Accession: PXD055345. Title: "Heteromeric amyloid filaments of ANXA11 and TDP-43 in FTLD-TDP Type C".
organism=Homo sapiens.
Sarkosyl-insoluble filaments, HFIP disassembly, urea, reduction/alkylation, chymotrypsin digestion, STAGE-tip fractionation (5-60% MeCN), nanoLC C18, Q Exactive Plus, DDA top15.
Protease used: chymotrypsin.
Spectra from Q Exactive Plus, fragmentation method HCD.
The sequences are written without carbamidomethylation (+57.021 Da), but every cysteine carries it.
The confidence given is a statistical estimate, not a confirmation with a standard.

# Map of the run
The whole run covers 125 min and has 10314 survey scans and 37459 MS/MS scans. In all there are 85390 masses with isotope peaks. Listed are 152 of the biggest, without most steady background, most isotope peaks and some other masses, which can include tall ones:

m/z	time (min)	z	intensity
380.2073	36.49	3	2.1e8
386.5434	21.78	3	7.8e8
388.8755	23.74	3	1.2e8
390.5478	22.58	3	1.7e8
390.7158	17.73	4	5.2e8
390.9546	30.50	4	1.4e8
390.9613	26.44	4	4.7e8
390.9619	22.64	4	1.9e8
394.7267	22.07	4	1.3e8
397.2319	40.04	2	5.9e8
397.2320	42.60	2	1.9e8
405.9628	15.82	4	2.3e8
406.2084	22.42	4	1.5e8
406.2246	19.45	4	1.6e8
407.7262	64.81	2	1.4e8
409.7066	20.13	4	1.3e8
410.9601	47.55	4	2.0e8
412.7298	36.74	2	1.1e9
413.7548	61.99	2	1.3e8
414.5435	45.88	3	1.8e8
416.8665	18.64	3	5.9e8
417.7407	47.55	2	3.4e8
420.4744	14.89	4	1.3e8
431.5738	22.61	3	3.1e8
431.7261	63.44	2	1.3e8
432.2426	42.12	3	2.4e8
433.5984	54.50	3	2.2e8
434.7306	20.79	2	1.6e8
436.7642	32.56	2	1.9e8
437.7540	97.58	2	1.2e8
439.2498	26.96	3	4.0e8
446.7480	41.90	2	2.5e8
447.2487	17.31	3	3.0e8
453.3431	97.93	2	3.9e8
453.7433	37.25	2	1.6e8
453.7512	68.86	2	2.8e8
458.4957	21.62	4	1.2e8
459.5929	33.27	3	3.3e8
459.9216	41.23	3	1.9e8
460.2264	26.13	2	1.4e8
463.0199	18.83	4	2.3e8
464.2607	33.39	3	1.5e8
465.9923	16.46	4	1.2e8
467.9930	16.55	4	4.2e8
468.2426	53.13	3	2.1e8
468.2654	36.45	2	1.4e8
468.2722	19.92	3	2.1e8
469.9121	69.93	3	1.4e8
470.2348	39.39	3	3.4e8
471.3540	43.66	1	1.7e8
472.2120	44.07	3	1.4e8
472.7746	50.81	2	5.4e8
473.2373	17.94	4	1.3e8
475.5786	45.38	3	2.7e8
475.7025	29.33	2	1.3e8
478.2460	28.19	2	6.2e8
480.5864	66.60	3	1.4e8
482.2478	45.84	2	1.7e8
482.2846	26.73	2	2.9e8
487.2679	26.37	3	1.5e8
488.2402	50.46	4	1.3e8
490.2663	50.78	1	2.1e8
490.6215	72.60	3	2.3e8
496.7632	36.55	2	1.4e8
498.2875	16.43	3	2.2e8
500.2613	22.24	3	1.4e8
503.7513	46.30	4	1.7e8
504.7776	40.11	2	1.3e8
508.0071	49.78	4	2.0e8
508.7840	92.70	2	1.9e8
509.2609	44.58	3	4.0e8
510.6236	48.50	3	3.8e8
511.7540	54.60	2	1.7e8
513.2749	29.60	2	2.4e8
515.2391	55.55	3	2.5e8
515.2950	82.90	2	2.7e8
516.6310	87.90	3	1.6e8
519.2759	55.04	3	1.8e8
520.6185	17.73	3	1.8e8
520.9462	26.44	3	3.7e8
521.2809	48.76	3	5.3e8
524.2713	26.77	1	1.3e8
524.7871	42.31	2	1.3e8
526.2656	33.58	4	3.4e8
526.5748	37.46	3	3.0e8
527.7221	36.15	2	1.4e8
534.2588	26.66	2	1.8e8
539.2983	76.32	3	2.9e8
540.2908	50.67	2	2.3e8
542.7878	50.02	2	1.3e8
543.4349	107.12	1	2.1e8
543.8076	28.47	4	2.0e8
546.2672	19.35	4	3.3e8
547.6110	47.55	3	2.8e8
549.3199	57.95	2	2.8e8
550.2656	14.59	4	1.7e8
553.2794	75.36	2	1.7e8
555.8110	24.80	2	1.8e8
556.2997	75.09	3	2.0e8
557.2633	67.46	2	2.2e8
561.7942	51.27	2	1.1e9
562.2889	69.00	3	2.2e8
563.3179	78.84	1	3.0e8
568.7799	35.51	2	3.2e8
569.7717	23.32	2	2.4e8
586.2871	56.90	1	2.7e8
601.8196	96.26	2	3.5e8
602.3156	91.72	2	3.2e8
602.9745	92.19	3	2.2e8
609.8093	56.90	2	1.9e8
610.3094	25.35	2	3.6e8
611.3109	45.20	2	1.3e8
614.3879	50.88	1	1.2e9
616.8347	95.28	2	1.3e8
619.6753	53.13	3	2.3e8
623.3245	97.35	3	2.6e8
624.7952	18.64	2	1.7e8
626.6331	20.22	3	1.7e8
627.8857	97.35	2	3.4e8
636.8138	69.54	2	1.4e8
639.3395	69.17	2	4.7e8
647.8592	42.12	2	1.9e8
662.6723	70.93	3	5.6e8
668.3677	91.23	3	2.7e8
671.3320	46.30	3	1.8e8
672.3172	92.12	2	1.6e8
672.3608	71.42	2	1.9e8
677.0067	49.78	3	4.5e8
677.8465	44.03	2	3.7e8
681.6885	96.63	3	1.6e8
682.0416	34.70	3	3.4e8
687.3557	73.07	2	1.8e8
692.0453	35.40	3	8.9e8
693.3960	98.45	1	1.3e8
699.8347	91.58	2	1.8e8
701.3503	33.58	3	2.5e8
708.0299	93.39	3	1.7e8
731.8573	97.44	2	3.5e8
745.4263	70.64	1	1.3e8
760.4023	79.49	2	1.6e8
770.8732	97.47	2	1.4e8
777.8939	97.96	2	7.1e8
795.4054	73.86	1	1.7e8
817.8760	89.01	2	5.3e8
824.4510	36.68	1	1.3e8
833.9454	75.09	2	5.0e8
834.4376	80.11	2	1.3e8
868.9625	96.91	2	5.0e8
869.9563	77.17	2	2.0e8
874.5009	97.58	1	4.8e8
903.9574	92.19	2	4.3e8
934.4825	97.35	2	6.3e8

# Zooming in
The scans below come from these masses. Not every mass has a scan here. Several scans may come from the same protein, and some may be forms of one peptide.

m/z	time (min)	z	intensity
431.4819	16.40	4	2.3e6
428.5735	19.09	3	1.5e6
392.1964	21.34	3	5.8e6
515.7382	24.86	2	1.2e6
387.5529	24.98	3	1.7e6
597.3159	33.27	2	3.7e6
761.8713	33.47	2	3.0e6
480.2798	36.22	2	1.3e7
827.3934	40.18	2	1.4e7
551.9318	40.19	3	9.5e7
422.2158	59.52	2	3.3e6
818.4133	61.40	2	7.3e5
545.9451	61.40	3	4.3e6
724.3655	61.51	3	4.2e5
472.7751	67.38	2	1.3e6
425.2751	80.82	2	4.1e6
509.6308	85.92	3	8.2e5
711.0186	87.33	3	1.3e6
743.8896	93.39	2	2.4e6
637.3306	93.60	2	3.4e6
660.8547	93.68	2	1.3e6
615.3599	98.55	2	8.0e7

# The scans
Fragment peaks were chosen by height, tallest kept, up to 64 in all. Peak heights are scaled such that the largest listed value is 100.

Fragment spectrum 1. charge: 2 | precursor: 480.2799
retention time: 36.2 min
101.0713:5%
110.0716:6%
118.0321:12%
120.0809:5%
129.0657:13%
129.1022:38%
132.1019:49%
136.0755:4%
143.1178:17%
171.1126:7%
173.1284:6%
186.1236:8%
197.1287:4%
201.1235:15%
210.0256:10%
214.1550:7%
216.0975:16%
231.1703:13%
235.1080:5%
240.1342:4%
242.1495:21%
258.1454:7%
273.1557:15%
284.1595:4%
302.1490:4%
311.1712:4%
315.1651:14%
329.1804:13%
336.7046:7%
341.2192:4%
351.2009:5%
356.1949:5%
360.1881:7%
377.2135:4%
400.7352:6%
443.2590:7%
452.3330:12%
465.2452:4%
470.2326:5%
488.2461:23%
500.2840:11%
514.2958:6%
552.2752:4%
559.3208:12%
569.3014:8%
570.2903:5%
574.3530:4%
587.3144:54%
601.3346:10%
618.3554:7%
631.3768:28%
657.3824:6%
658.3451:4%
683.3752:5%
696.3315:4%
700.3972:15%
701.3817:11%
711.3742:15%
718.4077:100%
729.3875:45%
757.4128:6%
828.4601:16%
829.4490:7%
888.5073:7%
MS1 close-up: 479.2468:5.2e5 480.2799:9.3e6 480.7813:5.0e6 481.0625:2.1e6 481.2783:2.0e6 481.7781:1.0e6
Peak assignments: 132.1019: y(1) +L, 231.1703: y(2) +V, 574.3530: y(5) +KSQ, 631.3768: y(6) +G, 718.4077: y(7) +S, 888.5073: y(9) +GI, 129.0657: b(2) +AG, 242.1495: b(3) +I, 329.1804: b(4) +S, 514.2958: b(6) +GK, 601.3346: b(7) +S, 729.3875: b(8) +Q, 828.4601: b(9) +V, 341.2192: y(3)-H2O, 700.3972: y(7)-H2O, 701.3817: y(7)-NH3, 311.1712: b(4)-H2O, 711.3742: b(8)-H2O, 356.1949: b(8)-H2O++, 101.0713: a(2), 214.1550: a(3), 143.1178: internal GI-CO, 171.1126: internal GI, 173.1284: internal IS-CO, 186.1236: internal GK, 201.1235: internal IS, 216.0975: internal SQ, 240.1342: internal GIS-H2O, 258.1454: internal GIS, 273.1557: internal SGK, 315.1651: internal SQV, 360.1881: internal SGKS, 443.2590: internal KSQV
Call: AGISGKSQVL
Estimated probability: 99%
Source protein: ER lumen protein-retaining receptor 1 (KDELR1, P24390)

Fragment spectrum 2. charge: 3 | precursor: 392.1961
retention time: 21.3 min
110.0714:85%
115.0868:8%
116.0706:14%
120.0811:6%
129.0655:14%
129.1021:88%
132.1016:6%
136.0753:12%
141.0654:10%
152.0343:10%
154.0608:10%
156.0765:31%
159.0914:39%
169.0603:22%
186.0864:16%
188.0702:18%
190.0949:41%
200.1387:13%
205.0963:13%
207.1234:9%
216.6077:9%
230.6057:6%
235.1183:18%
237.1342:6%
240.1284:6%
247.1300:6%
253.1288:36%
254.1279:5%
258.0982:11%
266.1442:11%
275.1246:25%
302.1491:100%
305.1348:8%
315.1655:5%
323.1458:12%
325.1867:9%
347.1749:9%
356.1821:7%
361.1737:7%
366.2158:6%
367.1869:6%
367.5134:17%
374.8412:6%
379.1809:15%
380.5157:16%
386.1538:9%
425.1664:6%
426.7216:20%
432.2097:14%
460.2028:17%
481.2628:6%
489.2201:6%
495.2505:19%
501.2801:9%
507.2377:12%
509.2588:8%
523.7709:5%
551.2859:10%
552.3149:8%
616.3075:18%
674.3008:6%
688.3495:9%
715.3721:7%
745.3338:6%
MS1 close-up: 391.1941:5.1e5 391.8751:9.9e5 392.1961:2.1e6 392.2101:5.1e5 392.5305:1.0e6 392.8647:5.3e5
Peak assignments: 205.0963: y(1) +W, 302.1491: y(2) +P, 501.2801: y(4) +AK, 616.3075: y(5) +D, 715.3721: y(6) +V, 426.7216: y(7)++ +H, 495.2505: y(8)++ +H, 186.0864: b(2) +GQ, 323.1458: b(3) +H, 460.2028: b(4) +H, 230.6057: b(4)++, 674.3008: b(6) +VD, 745.3338: b(7) +A, 169.0603: b(2)-NH3, 305.1348: b(3)-H2O, 432.2097: a(4), 315.1655: internal DAK, 489.2201: internal HHVD, 110.0714: H immonium, 159.0914: W immonium
Call: GQHHVDAKPW
Estimated probability: 99%
Source protein: Major facilitator superfamily domain-containing protein 4A (MFSD4A, Q8N468)

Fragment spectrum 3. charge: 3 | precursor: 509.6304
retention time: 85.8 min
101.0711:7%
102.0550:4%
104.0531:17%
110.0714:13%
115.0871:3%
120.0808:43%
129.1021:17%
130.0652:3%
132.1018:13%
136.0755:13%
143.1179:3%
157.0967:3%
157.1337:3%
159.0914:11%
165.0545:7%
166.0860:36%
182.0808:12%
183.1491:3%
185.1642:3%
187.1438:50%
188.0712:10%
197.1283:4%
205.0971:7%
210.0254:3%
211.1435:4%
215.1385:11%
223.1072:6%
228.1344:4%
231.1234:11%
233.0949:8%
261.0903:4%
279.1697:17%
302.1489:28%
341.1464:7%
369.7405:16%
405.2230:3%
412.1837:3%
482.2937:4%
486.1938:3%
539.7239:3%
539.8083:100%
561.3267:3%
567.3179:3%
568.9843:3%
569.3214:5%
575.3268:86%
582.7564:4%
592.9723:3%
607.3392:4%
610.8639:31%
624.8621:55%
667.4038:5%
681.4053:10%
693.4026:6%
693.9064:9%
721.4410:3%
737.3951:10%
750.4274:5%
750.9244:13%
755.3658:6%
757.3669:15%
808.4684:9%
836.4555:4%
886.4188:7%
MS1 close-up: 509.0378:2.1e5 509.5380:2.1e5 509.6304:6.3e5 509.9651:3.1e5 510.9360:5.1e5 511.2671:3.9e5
Peak assignments: 166.0860: y(1) +F, 279.1697: y(2) +L, 369.7405: b(7)++, 482.2937: b(9)++ +PQ, 539.8083: b(10)++ +D, 575.3268: b(11)++ +A, 624.8621: b(12)++ +V, 681.4053: b(13)++ +L, 721.4410: b(7)-NH3, 129.1021: internal VG-CO, 157.0967: internal VG, 197.1283: internal VP, 228.1344: internal AVG, 341.1464: internal PQD, 412.1837: internal PQDA, 101.0711: Q immonium, 120.0808: F immonium
Call: RRAVGVVPQDAVLF
Estimated probability: 90%
Source protein: Iron-sulfur clusters transporter ABCB7, mitochondrial (ABCB7, O75027)

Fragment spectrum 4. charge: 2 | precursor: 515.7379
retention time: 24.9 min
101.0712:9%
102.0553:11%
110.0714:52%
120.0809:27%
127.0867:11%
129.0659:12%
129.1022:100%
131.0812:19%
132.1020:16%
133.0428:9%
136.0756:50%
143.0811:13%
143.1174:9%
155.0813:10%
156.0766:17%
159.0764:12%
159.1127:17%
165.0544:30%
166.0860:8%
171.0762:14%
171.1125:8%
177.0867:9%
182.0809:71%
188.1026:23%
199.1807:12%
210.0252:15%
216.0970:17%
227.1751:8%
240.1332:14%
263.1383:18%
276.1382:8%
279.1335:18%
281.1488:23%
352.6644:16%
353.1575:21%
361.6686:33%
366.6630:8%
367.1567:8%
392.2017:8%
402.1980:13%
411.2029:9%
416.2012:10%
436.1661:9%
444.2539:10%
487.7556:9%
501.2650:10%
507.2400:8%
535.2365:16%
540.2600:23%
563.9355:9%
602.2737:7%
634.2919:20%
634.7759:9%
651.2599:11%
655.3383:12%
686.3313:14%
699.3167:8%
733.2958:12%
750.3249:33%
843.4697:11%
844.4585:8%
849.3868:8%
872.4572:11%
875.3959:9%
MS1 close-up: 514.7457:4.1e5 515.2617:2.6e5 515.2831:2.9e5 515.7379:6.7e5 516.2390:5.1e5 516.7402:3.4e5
Peak assignments: 182.0809: y(1) +Y, 281.1488: y(2) +V, 655.3383: y(5) +M[+15.9949]KV, 216.0970: b(2) +NT, 651.2599: b(5) +CM[+15.9949]K, 750.3249: b(6) +V, 849.3868: b(7) +V, 263.1383: y(2)-H2O, 686.3313: b(6)-CH4SO, 733.2958: b(6)-NH3, 366.6630: b(6)-H2O++, 367.1567: b(6)-NH3++, 188.1026: a(2), 436.1661: internal CM[+15.9949]K, 535.2365: internal CM[+15.9949]KV, 133.0428: C(cam) immonium, 136.0756: Y immonium
Call: NTCM[+15.9949]KVVY
Estimated probability: 99%
Source protein: ER lumen protein-retaining receptor 1 (KDELR1, P24390)

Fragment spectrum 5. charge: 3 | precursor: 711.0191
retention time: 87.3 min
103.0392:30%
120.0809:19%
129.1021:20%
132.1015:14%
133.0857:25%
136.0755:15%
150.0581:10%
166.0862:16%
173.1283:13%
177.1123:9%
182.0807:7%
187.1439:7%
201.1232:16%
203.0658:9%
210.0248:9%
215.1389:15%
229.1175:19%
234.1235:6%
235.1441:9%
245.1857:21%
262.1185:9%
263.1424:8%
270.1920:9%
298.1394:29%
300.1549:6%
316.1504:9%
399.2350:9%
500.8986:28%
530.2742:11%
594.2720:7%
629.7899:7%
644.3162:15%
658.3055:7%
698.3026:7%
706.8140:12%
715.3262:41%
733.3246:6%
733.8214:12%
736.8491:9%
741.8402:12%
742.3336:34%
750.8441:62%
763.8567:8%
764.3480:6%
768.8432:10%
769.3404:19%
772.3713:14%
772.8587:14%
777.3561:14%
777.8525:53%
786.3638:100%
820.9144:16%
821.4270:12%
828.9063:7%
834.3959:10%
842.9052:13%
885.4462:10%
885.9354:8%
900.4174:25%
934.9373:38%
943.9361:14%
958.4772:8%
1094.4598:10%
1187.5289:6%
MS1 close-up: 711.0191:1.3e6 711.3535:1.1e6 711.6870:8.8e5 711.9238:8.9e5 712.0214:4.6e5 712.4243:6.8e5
Peak assignments: 132.1015: y(1) +L, 245.1857: y(2) +L, 270.1920: b(2) +RI, 399.2350: b(3) +E, 530.2742: b(4) +M, 644.3162: b(5) +N, 958.4772: b(8) +KAD, 594.2720: b(10)++ +ND, 629.7899: b(11)++ +A, 658.3055: b(12)++ +G, 715.3262: b(13)++ +N, 750.8441: b(14)++ +A, 786.3638: b(15)++ +A, 842.9052: b(16)++ +I, 900.4174: b(17)++ +D, 943.9361: b(18)++ +S, 706.8140: b(13)-NH3++, 741.8402: b(14)-H2O++, 742.3336: b(14)-NH3++, 777.3561: b(15)-H2O++, 777.8525: b(15)-NH3++, 834.3959: b(16)-NH3++, 934.9373: b(18)-H2O++, 173.1283: internal SL-CO, 201.1232: internal SL, 203.0658: internal DS, 229.1175: internal ID, 298.1394: internal IDS-H2O, 300.1549: internal AID, 316.1504: internal IDS
Call: RIEMNKADNDAGNAAIDSLL
Estimated probability: 99%
Source protein: Iron-sulfur clusters transporter ABCB7, mitochondrial (ABCB7, O75027)

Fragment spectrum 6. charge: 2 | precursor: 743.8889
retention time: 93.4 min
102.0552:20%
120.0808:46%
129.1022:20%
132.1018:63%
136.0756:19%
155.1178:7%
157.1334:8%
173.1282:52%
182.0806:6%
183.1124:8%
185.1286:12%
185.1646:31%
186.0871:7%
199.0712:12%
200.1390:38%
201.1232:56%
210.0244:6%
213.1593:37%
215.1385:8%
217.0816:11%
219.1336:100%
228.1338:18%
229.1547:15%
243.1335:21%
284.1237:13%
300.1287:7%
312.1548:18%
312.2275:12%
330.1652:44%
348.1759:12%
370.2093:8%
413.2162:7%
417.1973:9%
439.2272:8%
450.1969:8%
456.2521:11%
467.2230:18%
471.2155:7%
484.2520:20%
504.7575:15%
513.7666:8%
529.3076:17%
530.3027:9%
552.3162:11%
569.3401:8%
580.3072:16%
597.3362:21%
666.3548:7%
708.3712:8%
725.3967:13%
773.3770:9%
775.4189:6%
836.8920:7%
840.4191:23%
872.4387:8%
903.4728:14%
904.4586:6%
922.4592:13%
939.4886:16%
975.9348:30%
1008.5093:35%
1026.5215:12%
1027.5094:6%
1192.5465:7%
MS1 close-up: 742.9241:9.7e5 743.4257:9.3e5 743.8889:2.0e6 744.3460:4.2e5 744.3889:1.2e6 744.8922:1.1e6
Peak assignments: 132.1018: y(1) +L, 219.1336: y(2) +S, 348.1759: y(3) +E, 185.1286: b(2) +LA, 370.2093: b(4) +GQ, 484.2520: b(5) +N, 597.3362: b(6) +I, 725.3967: b(7) +Q, 840.4191: b(8) +D, 939.4886: b(9) +V, 1026.5215: b(10) +S, 201.1232: y(2)-H2O, 330.1652: y(3)-H2O, 872.4387: y(8)-H2O, 467.2230: b(5)-NH3, 580.3072: b(6)-NH3, 708.3712: b(7)-NH3, 922.4592: b(9)-NH3, 1008.5093: b(10)-H2O, 157.1334: a(2), 569.3401: a(6), 186.0871: internal GQ, 199.0712: internal ES-H2O, 200.1390: internal NI-CO, 215.1385: internal LE-CO, 217.0816: internal ES, 228.1338: internal NI, 243.1335: internal LE, 300.1287: internal GQN, 413.2162: internal GQNI, 417.1973: internal SLES, 102.0552: E immonium
Call: LAGQNIQDVSLESL
Estimated probability: 99%
Source protein: Iron-sulfur clusters transporter ABCB7, mitochondrial (ABCB7, O75027)

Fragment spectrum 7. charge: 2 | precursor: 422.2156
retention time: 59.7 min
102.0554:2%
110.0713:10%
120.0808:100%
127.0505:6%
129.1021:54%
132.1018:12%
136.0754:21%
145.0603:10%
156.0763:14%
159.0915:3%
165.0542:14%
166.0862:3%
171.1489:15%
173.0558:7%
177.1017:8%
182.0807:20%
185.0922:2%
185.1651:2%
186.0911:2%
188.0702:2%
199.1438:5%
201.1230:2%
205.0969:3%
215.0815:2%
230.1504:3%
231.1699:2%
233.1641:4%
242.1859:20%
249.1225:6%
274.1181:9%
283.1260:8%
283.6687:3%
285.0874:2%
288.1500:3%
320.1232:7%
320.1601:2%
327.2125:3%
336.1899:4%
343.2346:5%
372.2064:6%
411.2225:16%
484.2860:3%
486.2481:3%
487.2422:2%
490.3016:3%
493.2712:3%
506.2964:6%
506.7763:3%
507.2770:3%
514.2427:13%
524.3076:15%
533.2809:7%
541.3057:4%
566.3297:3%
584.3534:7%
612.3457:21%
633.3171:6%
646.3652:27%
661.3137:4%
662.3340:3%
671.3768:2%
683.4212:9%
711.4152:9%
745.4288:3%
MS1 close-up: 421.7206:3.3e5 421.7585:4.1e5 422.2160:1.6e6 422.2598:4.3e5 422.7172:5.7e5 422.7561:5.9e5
Peak assignments: 182.0807: y(1) +Y, 283.1260: y(2) +T, 411.2225: y(3) +K, 524.3076: y(4) +L, 671.3768: y(5) +F, 336.1899: y(5)++, 173.0558: b(2) +DG, 320.1232: b(3) +F, 506.2964: y(4)-H2O, 507.2770: y(4)-NH3, 145.0603: a(2), 343.2346: internal LKT, 490.3016: internal FLKT, 120.0808: F immonium, 136.0754: Y immonium
Call: DGFLKTY
Estimated probability: 85%
Source protein: Iron-sulfur clusters transporter ABCB7, mitochondrial (ABCB7, O75027)

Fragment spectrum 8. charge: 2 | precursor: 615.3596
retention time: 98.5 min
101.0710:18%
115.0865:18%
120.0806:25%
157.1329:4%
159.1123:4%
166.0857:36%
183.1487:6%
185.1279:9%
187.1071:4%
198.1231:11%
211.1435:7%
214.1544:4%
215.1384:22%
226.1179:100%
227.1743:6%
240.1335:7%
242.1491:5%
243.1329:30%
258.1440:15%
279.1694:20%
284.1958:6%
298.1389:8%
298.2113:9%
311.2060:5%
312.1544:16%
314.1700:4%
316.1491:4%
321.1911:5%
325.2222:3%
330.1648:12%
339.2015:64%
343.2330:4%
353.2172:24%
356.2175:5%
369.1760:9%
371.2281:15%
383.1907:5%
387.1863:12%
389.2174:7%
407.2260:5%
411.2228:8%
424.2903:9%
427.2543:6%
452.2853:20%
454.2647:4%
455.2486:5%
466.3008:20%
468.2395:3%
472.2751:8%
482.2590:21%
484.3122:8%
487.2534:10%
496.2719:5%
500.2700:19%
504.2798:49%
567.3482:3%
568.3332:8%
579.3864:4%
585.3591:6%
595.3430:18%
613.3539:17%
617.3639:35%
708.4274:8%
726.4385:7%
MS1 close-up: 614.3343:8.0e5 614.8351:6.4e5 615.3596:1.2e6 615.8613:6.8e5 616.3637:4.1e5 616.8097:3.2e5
Peak assignments: 166.0857: y(1) +F, 279.1694: y(2) +L, 407.2260: y(3) +Q, 504.2798: y(4) +P, 617.3639: y(5) +L, 243.1329: b(2) +LE, 330.1648: b(3) +S, 500.2700: b(5) +VA, 613.3539: b(6) +I, 726.4385: b(7) +L, 389.2174: y(3)-H2O, 487.2534: y(4)-NH3, 312.1544: b(3)-H2O, 411.2228: b(4)-H2O, 482.2590: b(5)-H2O, 595.3430: b(6)-H2O, 708.4274: b(7)-H2O, 215.1384: a(2), 472.2751: a(5), 585.3591: a(6), 157.1329: internal AI-CO, 159.1123: internal SV-CO, 183.1487: internal LP-CO, 185.1279: internal AI, 187.1071: internal SV, 198.1231: internal PQ-CO, 211.1435: internal LP, 214.1544: internal QL-CO, 226.1179: internal PQ, 227.1743: internal IL, 240.1335: internal SVA-H2O, 242.1491: internal QL, 258.1440: internal SVA, 284.1958: internal VAI, 298.1389: internal ESV-H2O, 298.2113: internal AIL, 316.1491: internal ESV, 339.2015: internal LPQ, 371.2281: internal SVAI, 387.1863: internal ESVA, 452.2853: internal ILPQ, 101.0710: Q immonium, 120.0806: F immonium
Call: LESVAILPQLF
Estimated probability: 99%
Source protein: ER lumen protein-retaining receptor 1 (KDELR1, P24390) (or a close relative)

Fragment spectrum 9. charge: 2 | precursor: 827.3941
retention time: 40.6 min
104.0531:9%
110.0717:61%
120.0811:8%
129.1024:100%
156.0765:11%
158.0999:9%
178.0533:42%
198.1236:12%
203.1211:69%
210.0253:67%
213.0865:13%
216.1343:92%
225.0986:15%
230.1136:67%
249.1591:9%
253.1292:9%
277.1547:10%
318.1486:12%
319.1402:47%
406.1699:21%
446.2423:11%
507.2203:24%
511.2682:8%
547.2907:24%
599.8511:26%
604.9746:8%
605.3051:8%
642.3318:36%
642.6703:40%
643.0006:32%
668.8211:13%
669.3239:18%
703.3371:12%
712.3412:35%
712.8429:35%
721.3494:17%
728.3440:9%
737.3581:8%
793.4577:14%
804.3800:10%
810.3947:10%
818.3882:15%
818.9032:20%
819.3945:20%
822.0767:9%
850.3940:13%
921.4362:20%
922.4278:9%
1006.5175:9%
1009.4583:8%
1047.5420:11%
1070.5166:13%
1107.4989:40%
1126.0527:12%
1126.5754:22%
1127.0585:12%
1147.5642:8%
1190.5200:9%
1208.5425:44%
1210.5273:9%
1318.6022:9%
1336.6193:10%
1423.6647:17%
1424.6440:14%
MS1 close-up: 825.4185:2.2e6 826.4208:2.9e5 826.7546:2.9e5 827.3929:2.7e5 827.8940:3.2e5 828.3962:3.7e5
Peak assignments: 319.1402: y(2) +HY, 406.1699: y(3) +S, 507.2203: y(4) +T, 721.3494: y(6) +TI, 850.3940: y(7) +E, 921.4362: y(8) +A, 1107.4989: y(10) +GE, 1208.5425: y(11) +T, 668.8211: y(12)++ +K, 1423.6647: y(13) +S, 712.3412: y(13)++, 318.1486: b(3) +MVS, 446.2423: b(4) +K, 547.2907: b(5) +T, 1147.5642: b(11), 703.3371: y(6)-H2O, 1190.5200: y(11)-H2O, 728.3440: b(14)-NH3++, 203.1211: a(2), 818.3882: p-H2O++, 104.0531: M immonium, 110.0717: H immonium, 669.3239: y(12)++ 13C, 712.8429: y(13)++ 13C
Call: MVSKTGEAETITSHY
Estimated probability: 99%
Source protein: ER lumen protein-retaining receptor 1 (KDELR1, P24390)

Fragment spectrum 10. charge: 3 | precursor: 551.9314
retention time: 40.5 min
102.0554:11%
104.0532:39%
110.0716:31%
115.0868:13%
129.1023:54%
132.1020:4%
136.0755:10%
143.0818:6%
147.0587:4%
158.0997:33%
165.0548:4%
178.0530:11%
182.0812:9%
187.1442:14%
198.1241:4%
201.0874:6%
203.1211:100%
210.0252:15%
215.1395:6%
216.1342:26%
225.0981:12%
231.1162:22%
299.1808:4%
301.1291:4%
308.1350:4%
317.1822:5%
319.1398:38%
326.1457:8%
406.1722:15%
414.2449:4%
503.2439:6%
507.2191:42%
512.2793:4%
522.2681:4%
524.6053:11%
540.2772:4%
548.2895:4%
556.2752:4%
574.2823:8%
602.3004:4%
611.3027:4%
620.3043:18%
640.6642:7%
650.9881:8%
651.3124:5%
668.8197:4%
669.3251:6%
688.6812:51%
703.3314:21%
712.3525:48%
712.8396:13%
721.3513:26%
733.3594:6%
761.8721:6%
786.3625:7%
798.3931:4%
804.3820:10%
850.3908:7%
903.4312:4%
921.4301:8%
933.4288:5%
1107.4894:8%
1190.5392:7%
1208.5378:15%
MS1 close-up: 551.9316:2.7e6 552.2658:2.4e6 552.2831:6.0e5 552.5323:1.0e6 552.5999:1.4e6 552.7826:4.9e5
The same neutral mass as scan 9, in a different charge state and at about the same time. Recurring here: scan 9's y(3), y(4), y(6), y(7), y(8), y(10), y(11) and y(12)++.
Peak assignments: 182.0812: y(1) +Y, 319.1398: y(2) +H, 406.1722: y(3) +S, 507.2191: y(4) +T, 620.3043: y(5) +I, 721.3513: y(6) +T, 850.3908: y(7) +E, 921.4301: y(8) +A, 1107.4894: y(10) +GE, 1208.5378: y(11) +T, 668.8197: y(12)++ +K, 761.8721: y(14)++ +VS, 231.1162: b(2) +MV, 733.3594: b(7), 804.3820: b(8) +A, 933.4288: b(9) +E, 574.2823: b(11)++ +TI, 301.1291: y(2)-H2O, 602.3004: y(5)-H2O, 703.3314: y(6)-H2O, 903.4312: y(8)-H2O, 1190.5392: y(11)-H2O, 203.1211: a(2), 187.1442: internal TI-CO, 198.1241: internal SK-H2O, 201.0874: internal EA, 215.1395: internal TI, 216.1342: internal SK, 225.0981: internal SH, 308.1350: internal TSH-H2O, 317.1822: internal SKT, 326.1457: internal TSH, 102.0554: E immonium, 104.0532: M immonium, 110.0716: H immonium, 136.0755: Y immonium
Call: MVSKTGEAETITSHY
Estimated probability: 99%
Source protein: ER lumen protein-retaining receptor 1 (KDELR1, P24390)

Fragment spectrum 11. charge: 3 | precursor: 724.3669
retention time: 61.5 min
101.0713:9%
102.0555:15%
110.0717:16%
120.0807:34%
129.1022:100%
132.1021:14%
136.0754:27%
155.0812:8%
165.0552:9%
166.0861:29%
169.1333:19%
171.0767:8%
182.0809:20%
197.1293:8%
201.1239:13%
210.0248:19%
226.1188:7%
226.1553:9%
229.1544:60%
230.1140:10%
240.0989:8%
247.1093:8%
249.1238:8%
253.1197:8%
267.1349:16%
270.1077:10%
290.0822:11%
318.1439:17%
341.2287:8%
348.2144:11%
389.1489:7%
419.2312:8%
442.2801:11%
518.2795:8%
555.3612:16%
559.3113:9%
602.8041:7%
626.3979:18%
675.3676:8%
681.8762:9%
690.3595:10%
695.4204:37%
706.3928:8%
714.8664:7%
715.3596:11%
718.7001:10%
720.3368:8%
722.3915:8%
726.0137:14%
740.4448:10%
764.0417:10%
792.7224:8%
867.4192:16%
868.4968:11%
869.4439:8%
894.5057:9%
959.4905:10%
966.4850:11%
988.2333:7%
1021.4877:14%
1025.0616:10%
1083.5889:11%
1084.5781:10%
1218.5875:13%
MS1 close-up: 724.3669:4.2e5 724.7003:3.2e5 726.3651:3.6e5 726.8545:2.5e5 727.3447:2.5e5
Peak assignments: 166.0861: y(1) +F, 253.1197: y(2) +S, 867.4192: y(7), 966.4850: y(8) +V, 720.3368: y(12)++, 1021.4877: y(18)++, 129.1022: b(2)++ +KK, 602.8041: b(11)++, 959.4905: b(17)++, 102.0555: E immonium, 120.0807: F immonium
Call: KKSAKGMTENEVEDRLTSF with an M+1 precursor
Estimated probability: 90%
Source protein: Cullin-2 (CUL2, Q13617)

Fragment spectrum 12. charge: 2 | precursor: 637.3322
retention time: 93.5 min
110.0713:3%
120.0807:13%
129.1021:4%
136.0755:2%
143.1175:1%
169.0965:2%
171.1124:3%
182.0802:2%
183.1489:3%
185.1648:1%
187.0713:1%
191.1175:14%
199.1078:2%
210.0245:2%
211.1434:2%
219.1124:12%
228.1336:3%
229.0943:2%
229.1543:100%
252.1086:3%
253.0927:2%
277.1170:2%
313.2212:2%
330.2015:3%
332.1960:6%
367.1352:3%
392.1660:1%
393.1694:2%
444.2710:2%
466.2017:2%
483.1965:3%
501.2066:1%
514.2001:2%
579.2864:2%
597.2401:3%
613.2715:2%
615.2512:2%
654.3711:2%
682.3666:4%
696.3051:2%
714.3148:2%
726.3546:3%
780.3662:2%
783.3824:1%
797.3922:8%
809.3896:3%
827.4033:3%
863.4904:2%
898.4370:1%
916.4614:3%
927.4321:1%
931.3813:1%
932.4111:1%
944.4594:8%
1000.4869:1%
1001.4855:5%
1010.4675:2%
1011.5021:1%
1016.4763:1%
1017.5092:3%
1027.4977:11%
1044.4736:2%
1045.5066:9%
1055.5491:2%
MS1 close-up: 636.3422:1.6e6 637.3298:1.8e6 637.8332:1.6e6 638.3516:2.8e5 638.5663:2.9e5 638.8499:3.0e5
Peak assignments: 229.1543: y(2) +PL, 330.2015: y(3) +T, 1055.5491: y(9), 219.1124: b(2) +AF, 332.1960: b(3) +L, 682.3666: b(6) +VNH, 797.3922: b(7) +D, 944.4594: b(8) +F, 1045.5066: b(9) +T, 211.1434: y(2)-H2O, 780.3662: b(7)-NH3, 927.4321: b(8)-NH3, 1027.4977: b(9)-H2O, 191.1175: a(2), 654.3711: a(6), 916.4614: a(8), 1017.5092: a(9), 171.1124: internal TP-CO, 199.1078: internal TP, 252.1086: internal NH, 253.0927: internal HD, 367.1352: internal NHD, 466.2017: internal VNHD, 501.2066: internal HDFT, 514.2001: internal NHDF, 110.0713: H immonium, 120.0807: F immonium
Call: AFLVNHDFTPL
Estimated probability: 99%
Source protein: ER lumen protein-retaining receptor 1 (KDELR1, P24390)

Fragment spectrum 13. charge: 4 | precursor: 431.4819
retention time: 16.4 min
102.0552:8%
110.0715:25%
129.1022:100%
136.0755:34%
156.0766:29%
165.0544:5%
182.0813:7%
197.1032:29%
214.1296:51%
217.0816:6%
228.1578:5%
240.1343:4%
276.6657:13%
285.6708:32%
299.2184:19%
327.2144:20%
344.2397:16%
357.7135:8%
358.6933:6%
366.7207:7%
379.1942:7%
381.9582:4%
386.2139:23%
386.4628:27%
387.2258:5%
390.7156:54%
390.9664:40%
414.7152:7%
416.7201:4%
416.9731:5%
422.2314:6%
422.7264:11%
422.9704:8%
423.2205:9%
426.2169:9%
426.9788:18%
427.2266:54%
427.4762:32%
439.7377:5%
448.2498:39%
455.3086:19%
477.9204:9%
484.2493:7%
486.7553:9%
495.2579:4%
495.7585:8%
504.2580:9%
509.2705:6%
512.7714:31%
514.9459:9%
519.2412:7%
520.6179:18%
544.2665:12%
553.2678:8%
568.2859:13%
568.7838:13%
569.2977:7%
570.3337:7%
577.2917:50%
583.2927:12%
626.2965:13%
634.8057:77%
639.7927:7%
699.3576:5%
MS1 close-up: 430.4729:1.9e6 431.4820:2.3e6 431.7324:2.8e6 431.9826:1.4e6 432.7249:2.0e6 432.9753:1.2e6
Peak assignments: 182.0813: y(1) +Y, 448.2498: y(6)++, 512.7714: y(7)++ +E, 577.2917: y(8)++ +E, 634.8057: y(9)++ +D, 214.1296: b(2) +GR, 327.2144: b(3) +L, 455.3086: b(4) +K, 228.1578: b(4)++, 570.3337: b(5) +D, 285.6708: b(5)++, 414.7152: b(7)++ +EE, 439.7377: y(6)-NH3++, 504.2580: y(7)-NH3++, 568.2859: y(8)-H2O++, 568.7838: y(8)-NH3++, 197.1032: b(2)-NH3, 276.6657: b(5)-H2O++, 299.2184: a(3), 426.9788: p-H2O++++, 427.2266: p-NH3++++, 102.0552: E immonium, 136.0755: Y immonium, 427.4762: p-NH3++++ 13C
Call: GRLKDEEIRCRKY
Estimated probability: 99%
Source protein: Cullin-2 (CUL2, Q13617)

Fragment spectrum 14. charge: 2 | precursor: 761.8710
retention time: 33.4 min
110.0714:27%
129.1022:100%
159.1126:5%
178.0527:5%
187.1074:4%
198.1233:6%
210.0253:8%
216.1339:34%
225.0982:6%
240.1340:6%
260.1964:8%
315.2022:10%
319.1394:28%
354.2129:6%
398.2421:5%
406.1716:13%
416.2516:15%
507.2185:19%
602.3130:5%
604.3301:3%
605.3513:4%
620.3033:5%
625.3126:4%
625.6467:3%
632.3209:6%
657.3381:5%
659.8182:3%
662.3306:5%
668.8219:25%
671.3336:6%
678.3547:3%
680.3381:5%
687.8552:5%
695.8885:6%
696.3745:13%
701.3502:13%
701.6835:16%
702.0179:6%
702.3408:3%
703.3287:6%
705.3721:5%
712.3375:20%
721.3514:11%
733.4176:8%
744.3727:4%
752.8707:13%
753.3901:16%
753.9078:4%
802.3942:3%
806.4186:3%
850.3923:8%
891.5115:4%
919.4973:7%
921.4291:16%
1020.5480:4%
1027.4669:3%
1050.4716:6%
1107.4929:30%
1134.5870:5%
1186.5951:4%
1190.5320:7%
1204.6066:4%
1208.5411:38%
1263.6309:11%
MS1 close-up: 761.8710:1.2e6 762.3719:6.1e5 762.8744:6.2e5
Against scan 10, the neutral mass is about 131.04 Da lighter. Shared peaks include that scan's y(4), y(5), y(6), y(7), y(8), y(10), y(11) and y(12)++. Moved by the same mass: scan 10's b(7) to 602.3130 (b(6) here), b(9) to 802.3942 (b(8) here).
Peak assignments: 319.1394: y(2) +HY, 406.1716: y(3) +S, 507.2185: y(4) +T, 620.3033: y(5) +I, 721.3514: y(6) +T, 850.3923: y(7) +E, 921.4291: y(8) +A, 1050.4716: y(9) +E, 1107.4929: y(10) +G, 1208.5411: y(11) +T, 668.8219: y(12)++ +K, 712.3375: y(13)++ +S, 187.1074: b(2) +VS, 315.2022: b(3) +K, 416.2516: b(4) +T, 602.3130: b(6) +GE, 802.3942: b(8) +AE, 1204.6066: b(12), 671.3336: b(13)++ +H, 1190.5320: y(11)-H2O, 659.8182: y(12)-H2O++, 398.2421: b(4)-H2O, 1186.5951: b(12)-H2O, 662.3306: b(13)-H2O++, 159.1126: a(2), 752.8707: p-H2O++, 198.1233: internal SK-H2O, 216.1339: internal SK, 225.0982: internal SH, 110.0714: H immonium
Call: VSKTGEAETITSHY
Estimated probability: 99%
Source protein: ER lumen protein-retaining receptor 1 (KDELR1, P24390)

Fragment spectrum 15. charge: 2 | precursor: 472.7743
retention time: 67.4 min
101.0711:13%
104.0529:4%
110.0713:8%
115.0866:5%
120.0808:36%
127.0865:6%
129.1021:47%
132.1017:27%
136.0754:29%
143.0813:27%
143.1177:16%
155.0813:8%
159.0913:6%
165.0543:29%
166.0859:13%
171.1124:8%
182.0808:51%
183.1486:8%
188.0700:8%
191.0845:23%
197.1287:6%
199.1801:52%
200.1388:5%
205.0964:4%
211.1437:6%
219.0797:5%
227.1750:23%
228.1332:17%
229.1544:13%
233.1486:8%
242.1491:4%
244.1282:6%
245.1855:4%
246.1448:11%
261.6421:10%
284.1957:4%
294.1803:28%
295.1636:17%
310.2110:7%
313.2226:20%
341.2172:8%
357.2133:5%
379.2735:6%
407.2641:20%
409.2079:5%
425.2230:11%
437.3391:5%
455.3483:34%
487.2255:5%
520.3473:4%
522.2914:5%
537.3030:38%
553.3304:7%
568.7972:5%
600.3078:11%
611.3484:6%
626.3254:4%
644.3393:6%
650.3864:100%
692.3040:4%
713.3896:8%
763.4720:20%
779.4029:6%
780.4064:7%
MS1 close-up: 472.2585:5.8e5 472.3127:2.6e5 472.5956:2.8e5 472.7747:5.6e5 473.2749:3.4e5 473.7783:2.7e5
Peak assignments: 182.0808: y(1) +Y, 295.1636: y(2) +L, 244.1282: b(2) +KD, 537.3030: b(5) +PPV, 650.3864: b(6) +I, 763.4720: b(7) +L, 294.1803: internal PPV, 310.2110: internal PVI, 407.2641: internal PPVI, 409.2079: internal DPPV, 520.3473: internal PPVIL, 136.0754: Y immonium
Call: KDPPVILY
Estimated probability: 90%
Source protein: Iron-sulfur clusters transporter ABCB7, mitochondrial (ABCB7, O75027)

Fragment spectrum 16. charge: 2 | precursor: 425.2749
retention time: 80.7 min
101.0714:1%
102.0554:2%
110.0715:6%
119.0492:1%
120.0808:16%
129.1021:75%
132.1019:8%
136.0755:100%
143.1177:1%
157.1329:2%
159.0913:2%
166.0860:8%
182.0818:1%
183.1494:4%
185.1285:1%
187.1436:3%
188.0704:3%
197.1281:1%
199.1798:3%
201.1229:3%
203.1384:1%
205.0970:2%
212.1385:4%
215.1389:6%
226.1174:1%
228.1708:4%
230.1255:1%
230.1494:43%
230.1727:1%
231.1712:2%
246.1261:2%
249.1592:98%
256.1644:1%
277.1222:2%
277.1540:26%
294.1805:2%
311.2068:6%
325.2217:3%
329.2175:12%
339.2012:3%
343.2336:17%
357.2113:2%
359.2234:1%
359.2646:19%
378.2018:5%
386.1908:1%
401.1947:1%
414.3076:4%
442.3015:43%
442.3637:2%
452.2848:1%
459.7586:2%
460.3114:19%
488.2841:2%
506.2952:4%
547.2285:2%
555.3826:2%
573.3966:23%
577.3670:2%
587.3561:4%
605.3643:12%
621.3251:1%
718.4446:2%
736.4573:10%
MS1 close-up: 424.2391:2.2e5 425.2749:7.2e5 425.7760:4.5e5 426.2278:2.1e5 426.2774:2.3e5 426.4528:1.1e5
Peak assignments: 132.1019: y(1) +L, 231.1712: y(2) +V, 359.2646: y(3) +K, 460.3114: y(4) +T, 573.3966: y(5) +I, 736.4573: y(6) +Y, 277.1540: b(2) +LY, 718.4446: b(6), 442.3015: y(4)-H2O, 555.3826: y(5)-H2O, 249.1592: a(2), 187.1436: internal IT-CO, 197.1281: internal IT-H2O, 212.1385: internal TK-H2O, 215.1389: internal IT, 228.1708: internal KV, 230.1494: internal TK, 311.2068: internal TKV-H2O, 325.2217: internal ITK-H2O, 329.2175: internal TKV, 343.2336: internal ITK, 378.2018: internal YIT, 506.2952: internal YITK, 136.0755: Y immonium
Call: LYITKVL
Estimated probability: 99%
Source protein: ER lumen protein-retaining receptor 1 (KDELR1, P24390) (or a close relative)

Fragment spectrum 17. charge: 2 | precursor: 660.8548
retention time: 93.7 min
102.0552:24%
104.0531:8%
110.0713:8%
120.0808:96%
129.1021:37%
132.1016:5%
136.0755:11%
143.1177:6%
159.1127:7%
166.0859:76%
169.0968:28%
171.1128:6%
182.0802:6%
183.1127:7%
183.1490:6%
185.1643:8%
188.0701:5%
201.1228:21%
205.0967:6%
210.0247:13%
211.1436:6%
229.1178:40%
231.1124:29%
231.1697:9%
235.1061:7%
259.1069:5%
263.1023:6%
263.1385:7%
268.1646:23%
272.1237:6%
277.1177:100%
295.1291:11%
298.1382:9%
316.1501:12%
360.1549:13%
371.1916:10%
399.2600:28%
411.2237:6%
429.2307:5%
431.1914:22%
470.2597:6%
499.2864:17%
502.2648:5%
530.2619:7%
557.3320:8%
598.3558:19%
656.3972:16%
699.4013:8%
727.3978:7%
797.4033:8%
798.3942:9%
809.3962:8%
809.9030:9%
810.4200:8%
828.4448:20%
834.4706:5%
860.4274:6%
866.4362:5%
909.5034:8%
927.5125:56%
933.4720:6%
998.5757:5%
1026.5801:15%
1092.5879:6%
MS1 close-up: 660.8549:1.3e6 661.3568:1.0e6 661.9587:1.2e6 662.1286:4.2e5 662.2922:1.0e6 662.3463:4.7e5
Peak assignments: 166.0859: y(1) +F, 295.1291: y(2) +E, 1092.5879: y(10), 229.1178: b(2) +LD, 316.1501: b(3) +S, 429.2307: b(4) +L, 557.3320: b(5) +K, 656.3972: b(6) +V, 828.4448: b(8) +GD, 927.5125: b(9) +V, 1026.5801: b(10) +V, 277.1177: y(2)-H2O, 298.1382: b(3)-H2O, 411.2237: b(4)-H2O, 909.5034: b(9)-H2O, 201.1228: a(2), 272.1237: internal VGD, 371.1916: internal VGDV, 102.0552: E immonium, 120.0808: F immonium
Call: LDSLKVGDVVEF
Estimated probability: 99%
Source protein: NADH-cytochrome b5 reductase 1 (CYB5R1, Q9UHQ9)

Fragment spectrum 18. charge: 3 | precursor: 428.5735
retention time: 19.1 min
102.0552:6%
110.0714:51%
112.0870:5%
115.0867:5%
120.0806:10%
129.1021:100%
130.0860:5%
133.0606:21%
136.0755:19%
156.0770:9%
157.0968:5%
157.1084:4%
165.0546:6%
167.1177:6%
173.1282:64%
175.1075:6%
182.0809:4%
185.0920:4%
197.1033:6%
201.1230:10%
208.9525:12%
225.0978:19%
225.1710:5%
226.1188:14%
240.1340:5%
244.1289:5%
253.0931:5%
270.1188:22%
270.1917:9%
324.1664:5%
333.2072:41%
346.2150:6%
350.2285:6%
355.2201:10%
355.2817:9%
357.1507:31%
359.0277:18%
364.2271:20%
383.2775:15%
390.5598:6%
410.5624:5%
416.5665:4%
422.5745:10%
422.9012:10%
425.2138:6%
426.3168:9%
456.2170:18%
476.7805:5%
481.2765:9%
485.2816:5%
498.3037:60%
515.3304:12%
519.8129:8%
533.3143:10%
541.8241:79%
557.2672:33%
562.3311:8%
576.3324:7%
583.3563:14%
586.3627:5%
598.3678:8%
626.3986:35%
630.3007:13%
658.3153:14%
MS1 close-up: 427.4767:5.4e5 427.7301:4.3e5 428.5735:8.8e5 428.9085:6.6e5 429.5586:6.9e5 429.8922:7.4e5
Peak assignments: 133.0606: y(1) +N, 270.1188: y(2) +H, 357.1507: y(3) +S, 456.2170: y(4) +V, 557.2672: y(5) +T, 658.3153: y(6) +T, 270.1917: b(2) +RL, 383.2775: b(3) +L, 498.3037: b(4) +D, 626.3986: b(5) +K, 364.2271: b(6)++ +T, 576.3324: b(10)++, 253.0931: y(2)-NH3, 481.2765: b(4)-NH3, 355.2201: b(6)-H2O++, 355.2817: a(3), 422.5745: p-H2O+++, 422.9012: p-NH3+++, 324.1664: internal VSH, 425.2138: internal TVSH, 110.0714: H immonium, 112.0870: R-NH3 immonium
Call: RLLDKTTVSHN
Estimated probability: 99%
Source protein: NADH-cytochrome b5 reductase 1 (CYB5R1, Q9UHQ9)

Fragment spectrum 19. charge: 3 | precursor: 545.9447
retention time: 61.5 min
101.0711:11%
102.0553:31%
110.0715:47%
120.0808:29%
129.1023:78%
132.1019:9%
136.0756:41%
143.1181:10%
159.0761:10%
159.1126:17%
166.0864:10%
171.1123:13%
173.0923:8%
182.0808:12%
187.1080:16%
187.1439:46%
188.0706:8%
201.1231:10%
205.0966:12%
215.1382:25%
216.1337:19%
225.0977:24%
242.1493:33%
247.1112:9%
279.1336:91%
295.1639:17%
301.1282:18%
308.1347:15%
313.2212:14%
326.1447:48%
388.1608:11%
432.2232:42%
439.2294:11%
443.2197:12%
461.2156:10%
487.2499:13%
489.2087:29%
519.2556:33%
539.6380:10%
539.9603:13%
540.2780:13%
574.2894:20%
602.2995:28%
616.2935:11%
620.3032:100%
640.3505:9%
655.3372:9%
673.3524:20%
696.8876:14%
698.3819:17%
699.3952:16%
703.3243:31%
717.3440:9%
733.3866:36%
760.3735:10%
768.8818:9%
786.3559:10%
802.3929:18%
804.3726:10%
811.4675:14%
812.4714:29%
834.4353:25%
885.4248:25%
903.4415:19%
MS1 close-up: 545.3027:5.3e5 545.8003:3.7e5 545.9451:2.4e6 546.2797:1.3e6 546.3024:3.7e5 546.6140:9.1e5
Compared with scan 14, this peptide measures about 113.08 Da heavier. Shared peaks include that scan's b(2) and b(8). Shifted by that mass: that scan's y(2) to 432.2232 (y(3) here), y(3) to 519.2556 (y(4) here), y(4) to 620.3032 (y(5) here), y(5) to 733.3866 (y(6) here), y(6) to 834.4353 (y(7) here).
Peak assignments: 132.1019: y(1) +L, 295.1639: y(2) +Y, 432.2232: y(3) +H, 519.2556: y(4) +S, 620.3032: y(5) +T, 733.3866: y(6) +I, 834.4353: y(7) +T, 768.8818: y(14)++, 187.1080: b(2) +VS, 673.3524: b(7), 802.3929: b(8) +E, 903.4415: b(9) +T, 760.3735: y(14)-NH3++, 655.3372: b(7)-H2O, 885.4248: b(9)-H2O, 443.2197: b(9)-H2O++, 159.1126: a(2), 308.1347: internal TSH-H2O, 326.1447: internal TSH, 388.1608: internal SHY, 439.2294: internal ITSH, 489.2087: internal TSHY, 102.0553: E immonium, 110.0715: H immonium, 136.0756: Y immonium
Call: VSKTGEAETITSHYL
Estimated probability: 99%
Source protein: ER lumen protein-retaining receptor 1 (KDELR1, P24390)

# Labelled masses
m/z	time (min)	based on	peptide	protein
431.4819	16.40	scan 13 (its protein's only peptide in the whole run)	GRLKDEEIRCRKY	CUL2 (rests on one peptide)
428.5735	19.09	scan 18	RLLDKTTVSHN	CYB5R1
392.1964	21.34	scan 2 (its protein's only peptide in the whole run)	GQHHVDAKPW	MFSD4A (rests on one peptide)
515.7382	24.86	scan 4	NTCM[+15.9949]KVVY	KDELR1
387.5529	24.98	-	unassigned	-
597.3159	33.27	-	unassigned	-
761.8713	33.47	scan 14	VSKTGEAETITSHY	KDELR1
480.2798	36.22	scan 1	AGISGKSQVL	KDELR1
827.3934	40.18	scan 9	MVSKTGEAETITSHY	KDELR1
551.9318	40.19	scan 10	MVSKTGEAETITSHY	KDELR1
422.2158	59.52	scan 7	DGFLKTY	ABCB7
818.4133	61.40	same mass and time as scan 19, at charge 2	VSKTGEAETITSHYL	KDELR1
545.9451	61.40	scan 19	VSKTGEAETITSHYL	KDELR1
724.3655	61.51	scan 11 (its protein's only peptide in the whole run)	KKSAKGMTENEVEDRLTSF with an M+1 precursor	CUL2 (rests on one peptide)
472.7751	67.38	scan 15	KDPPVILY	ABCB7
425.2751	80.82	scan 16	LYITKVL	KDELR1 (or a close relative)
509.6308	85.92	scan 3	RRAVGVVPQDAVLF	ABCB7
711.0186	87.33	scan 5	RIEMNKADNDAGNAAIDSLL	ABCB7
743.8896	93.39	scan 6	LAGQNIQDVSLESL	ABCB7
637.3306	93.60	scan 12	AFLVNHDFTPL	KDELR1
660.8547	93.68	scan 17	LDSLKVGDVVEF	CYB5R1
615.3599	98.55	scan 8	LESVAILPQLF	KDELR1 (or a close relative)

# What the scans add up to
- Scans 1, 4, 8, 9, 10, 12, 14, 16 and 19: 8 peptides of ER lumen protein-retaining receptor 1 (KDELR1, P24390). These scans cover residues 30-39, 60-67, 106-116, 126-152 and 197-203 of its 212 residues. 2 of the peptides could also come from a close relative.
- Scans 3, 5, 6, 7 and 15: 5 peptides of Iron-sulfur clusters transporter ABCB7, mitochondrial (ABCB7, O75027). These scans cover residues 319-338, 357-363, 531-558 and 625-632 of its 752 residues.
- Scans 11 and 13: 2 peptides of Cullin-2 (CUL2, Q13617). These scans cover residues 241-253 and 400-418 of its 745 residues.
- Scans 17 and 18: 2 peptides of NADH-cytochrome b5 reductase 1 (CYB5R1, Q9UHQ9). These scans cover residues 50-60 and 135-146 of its 305 residues.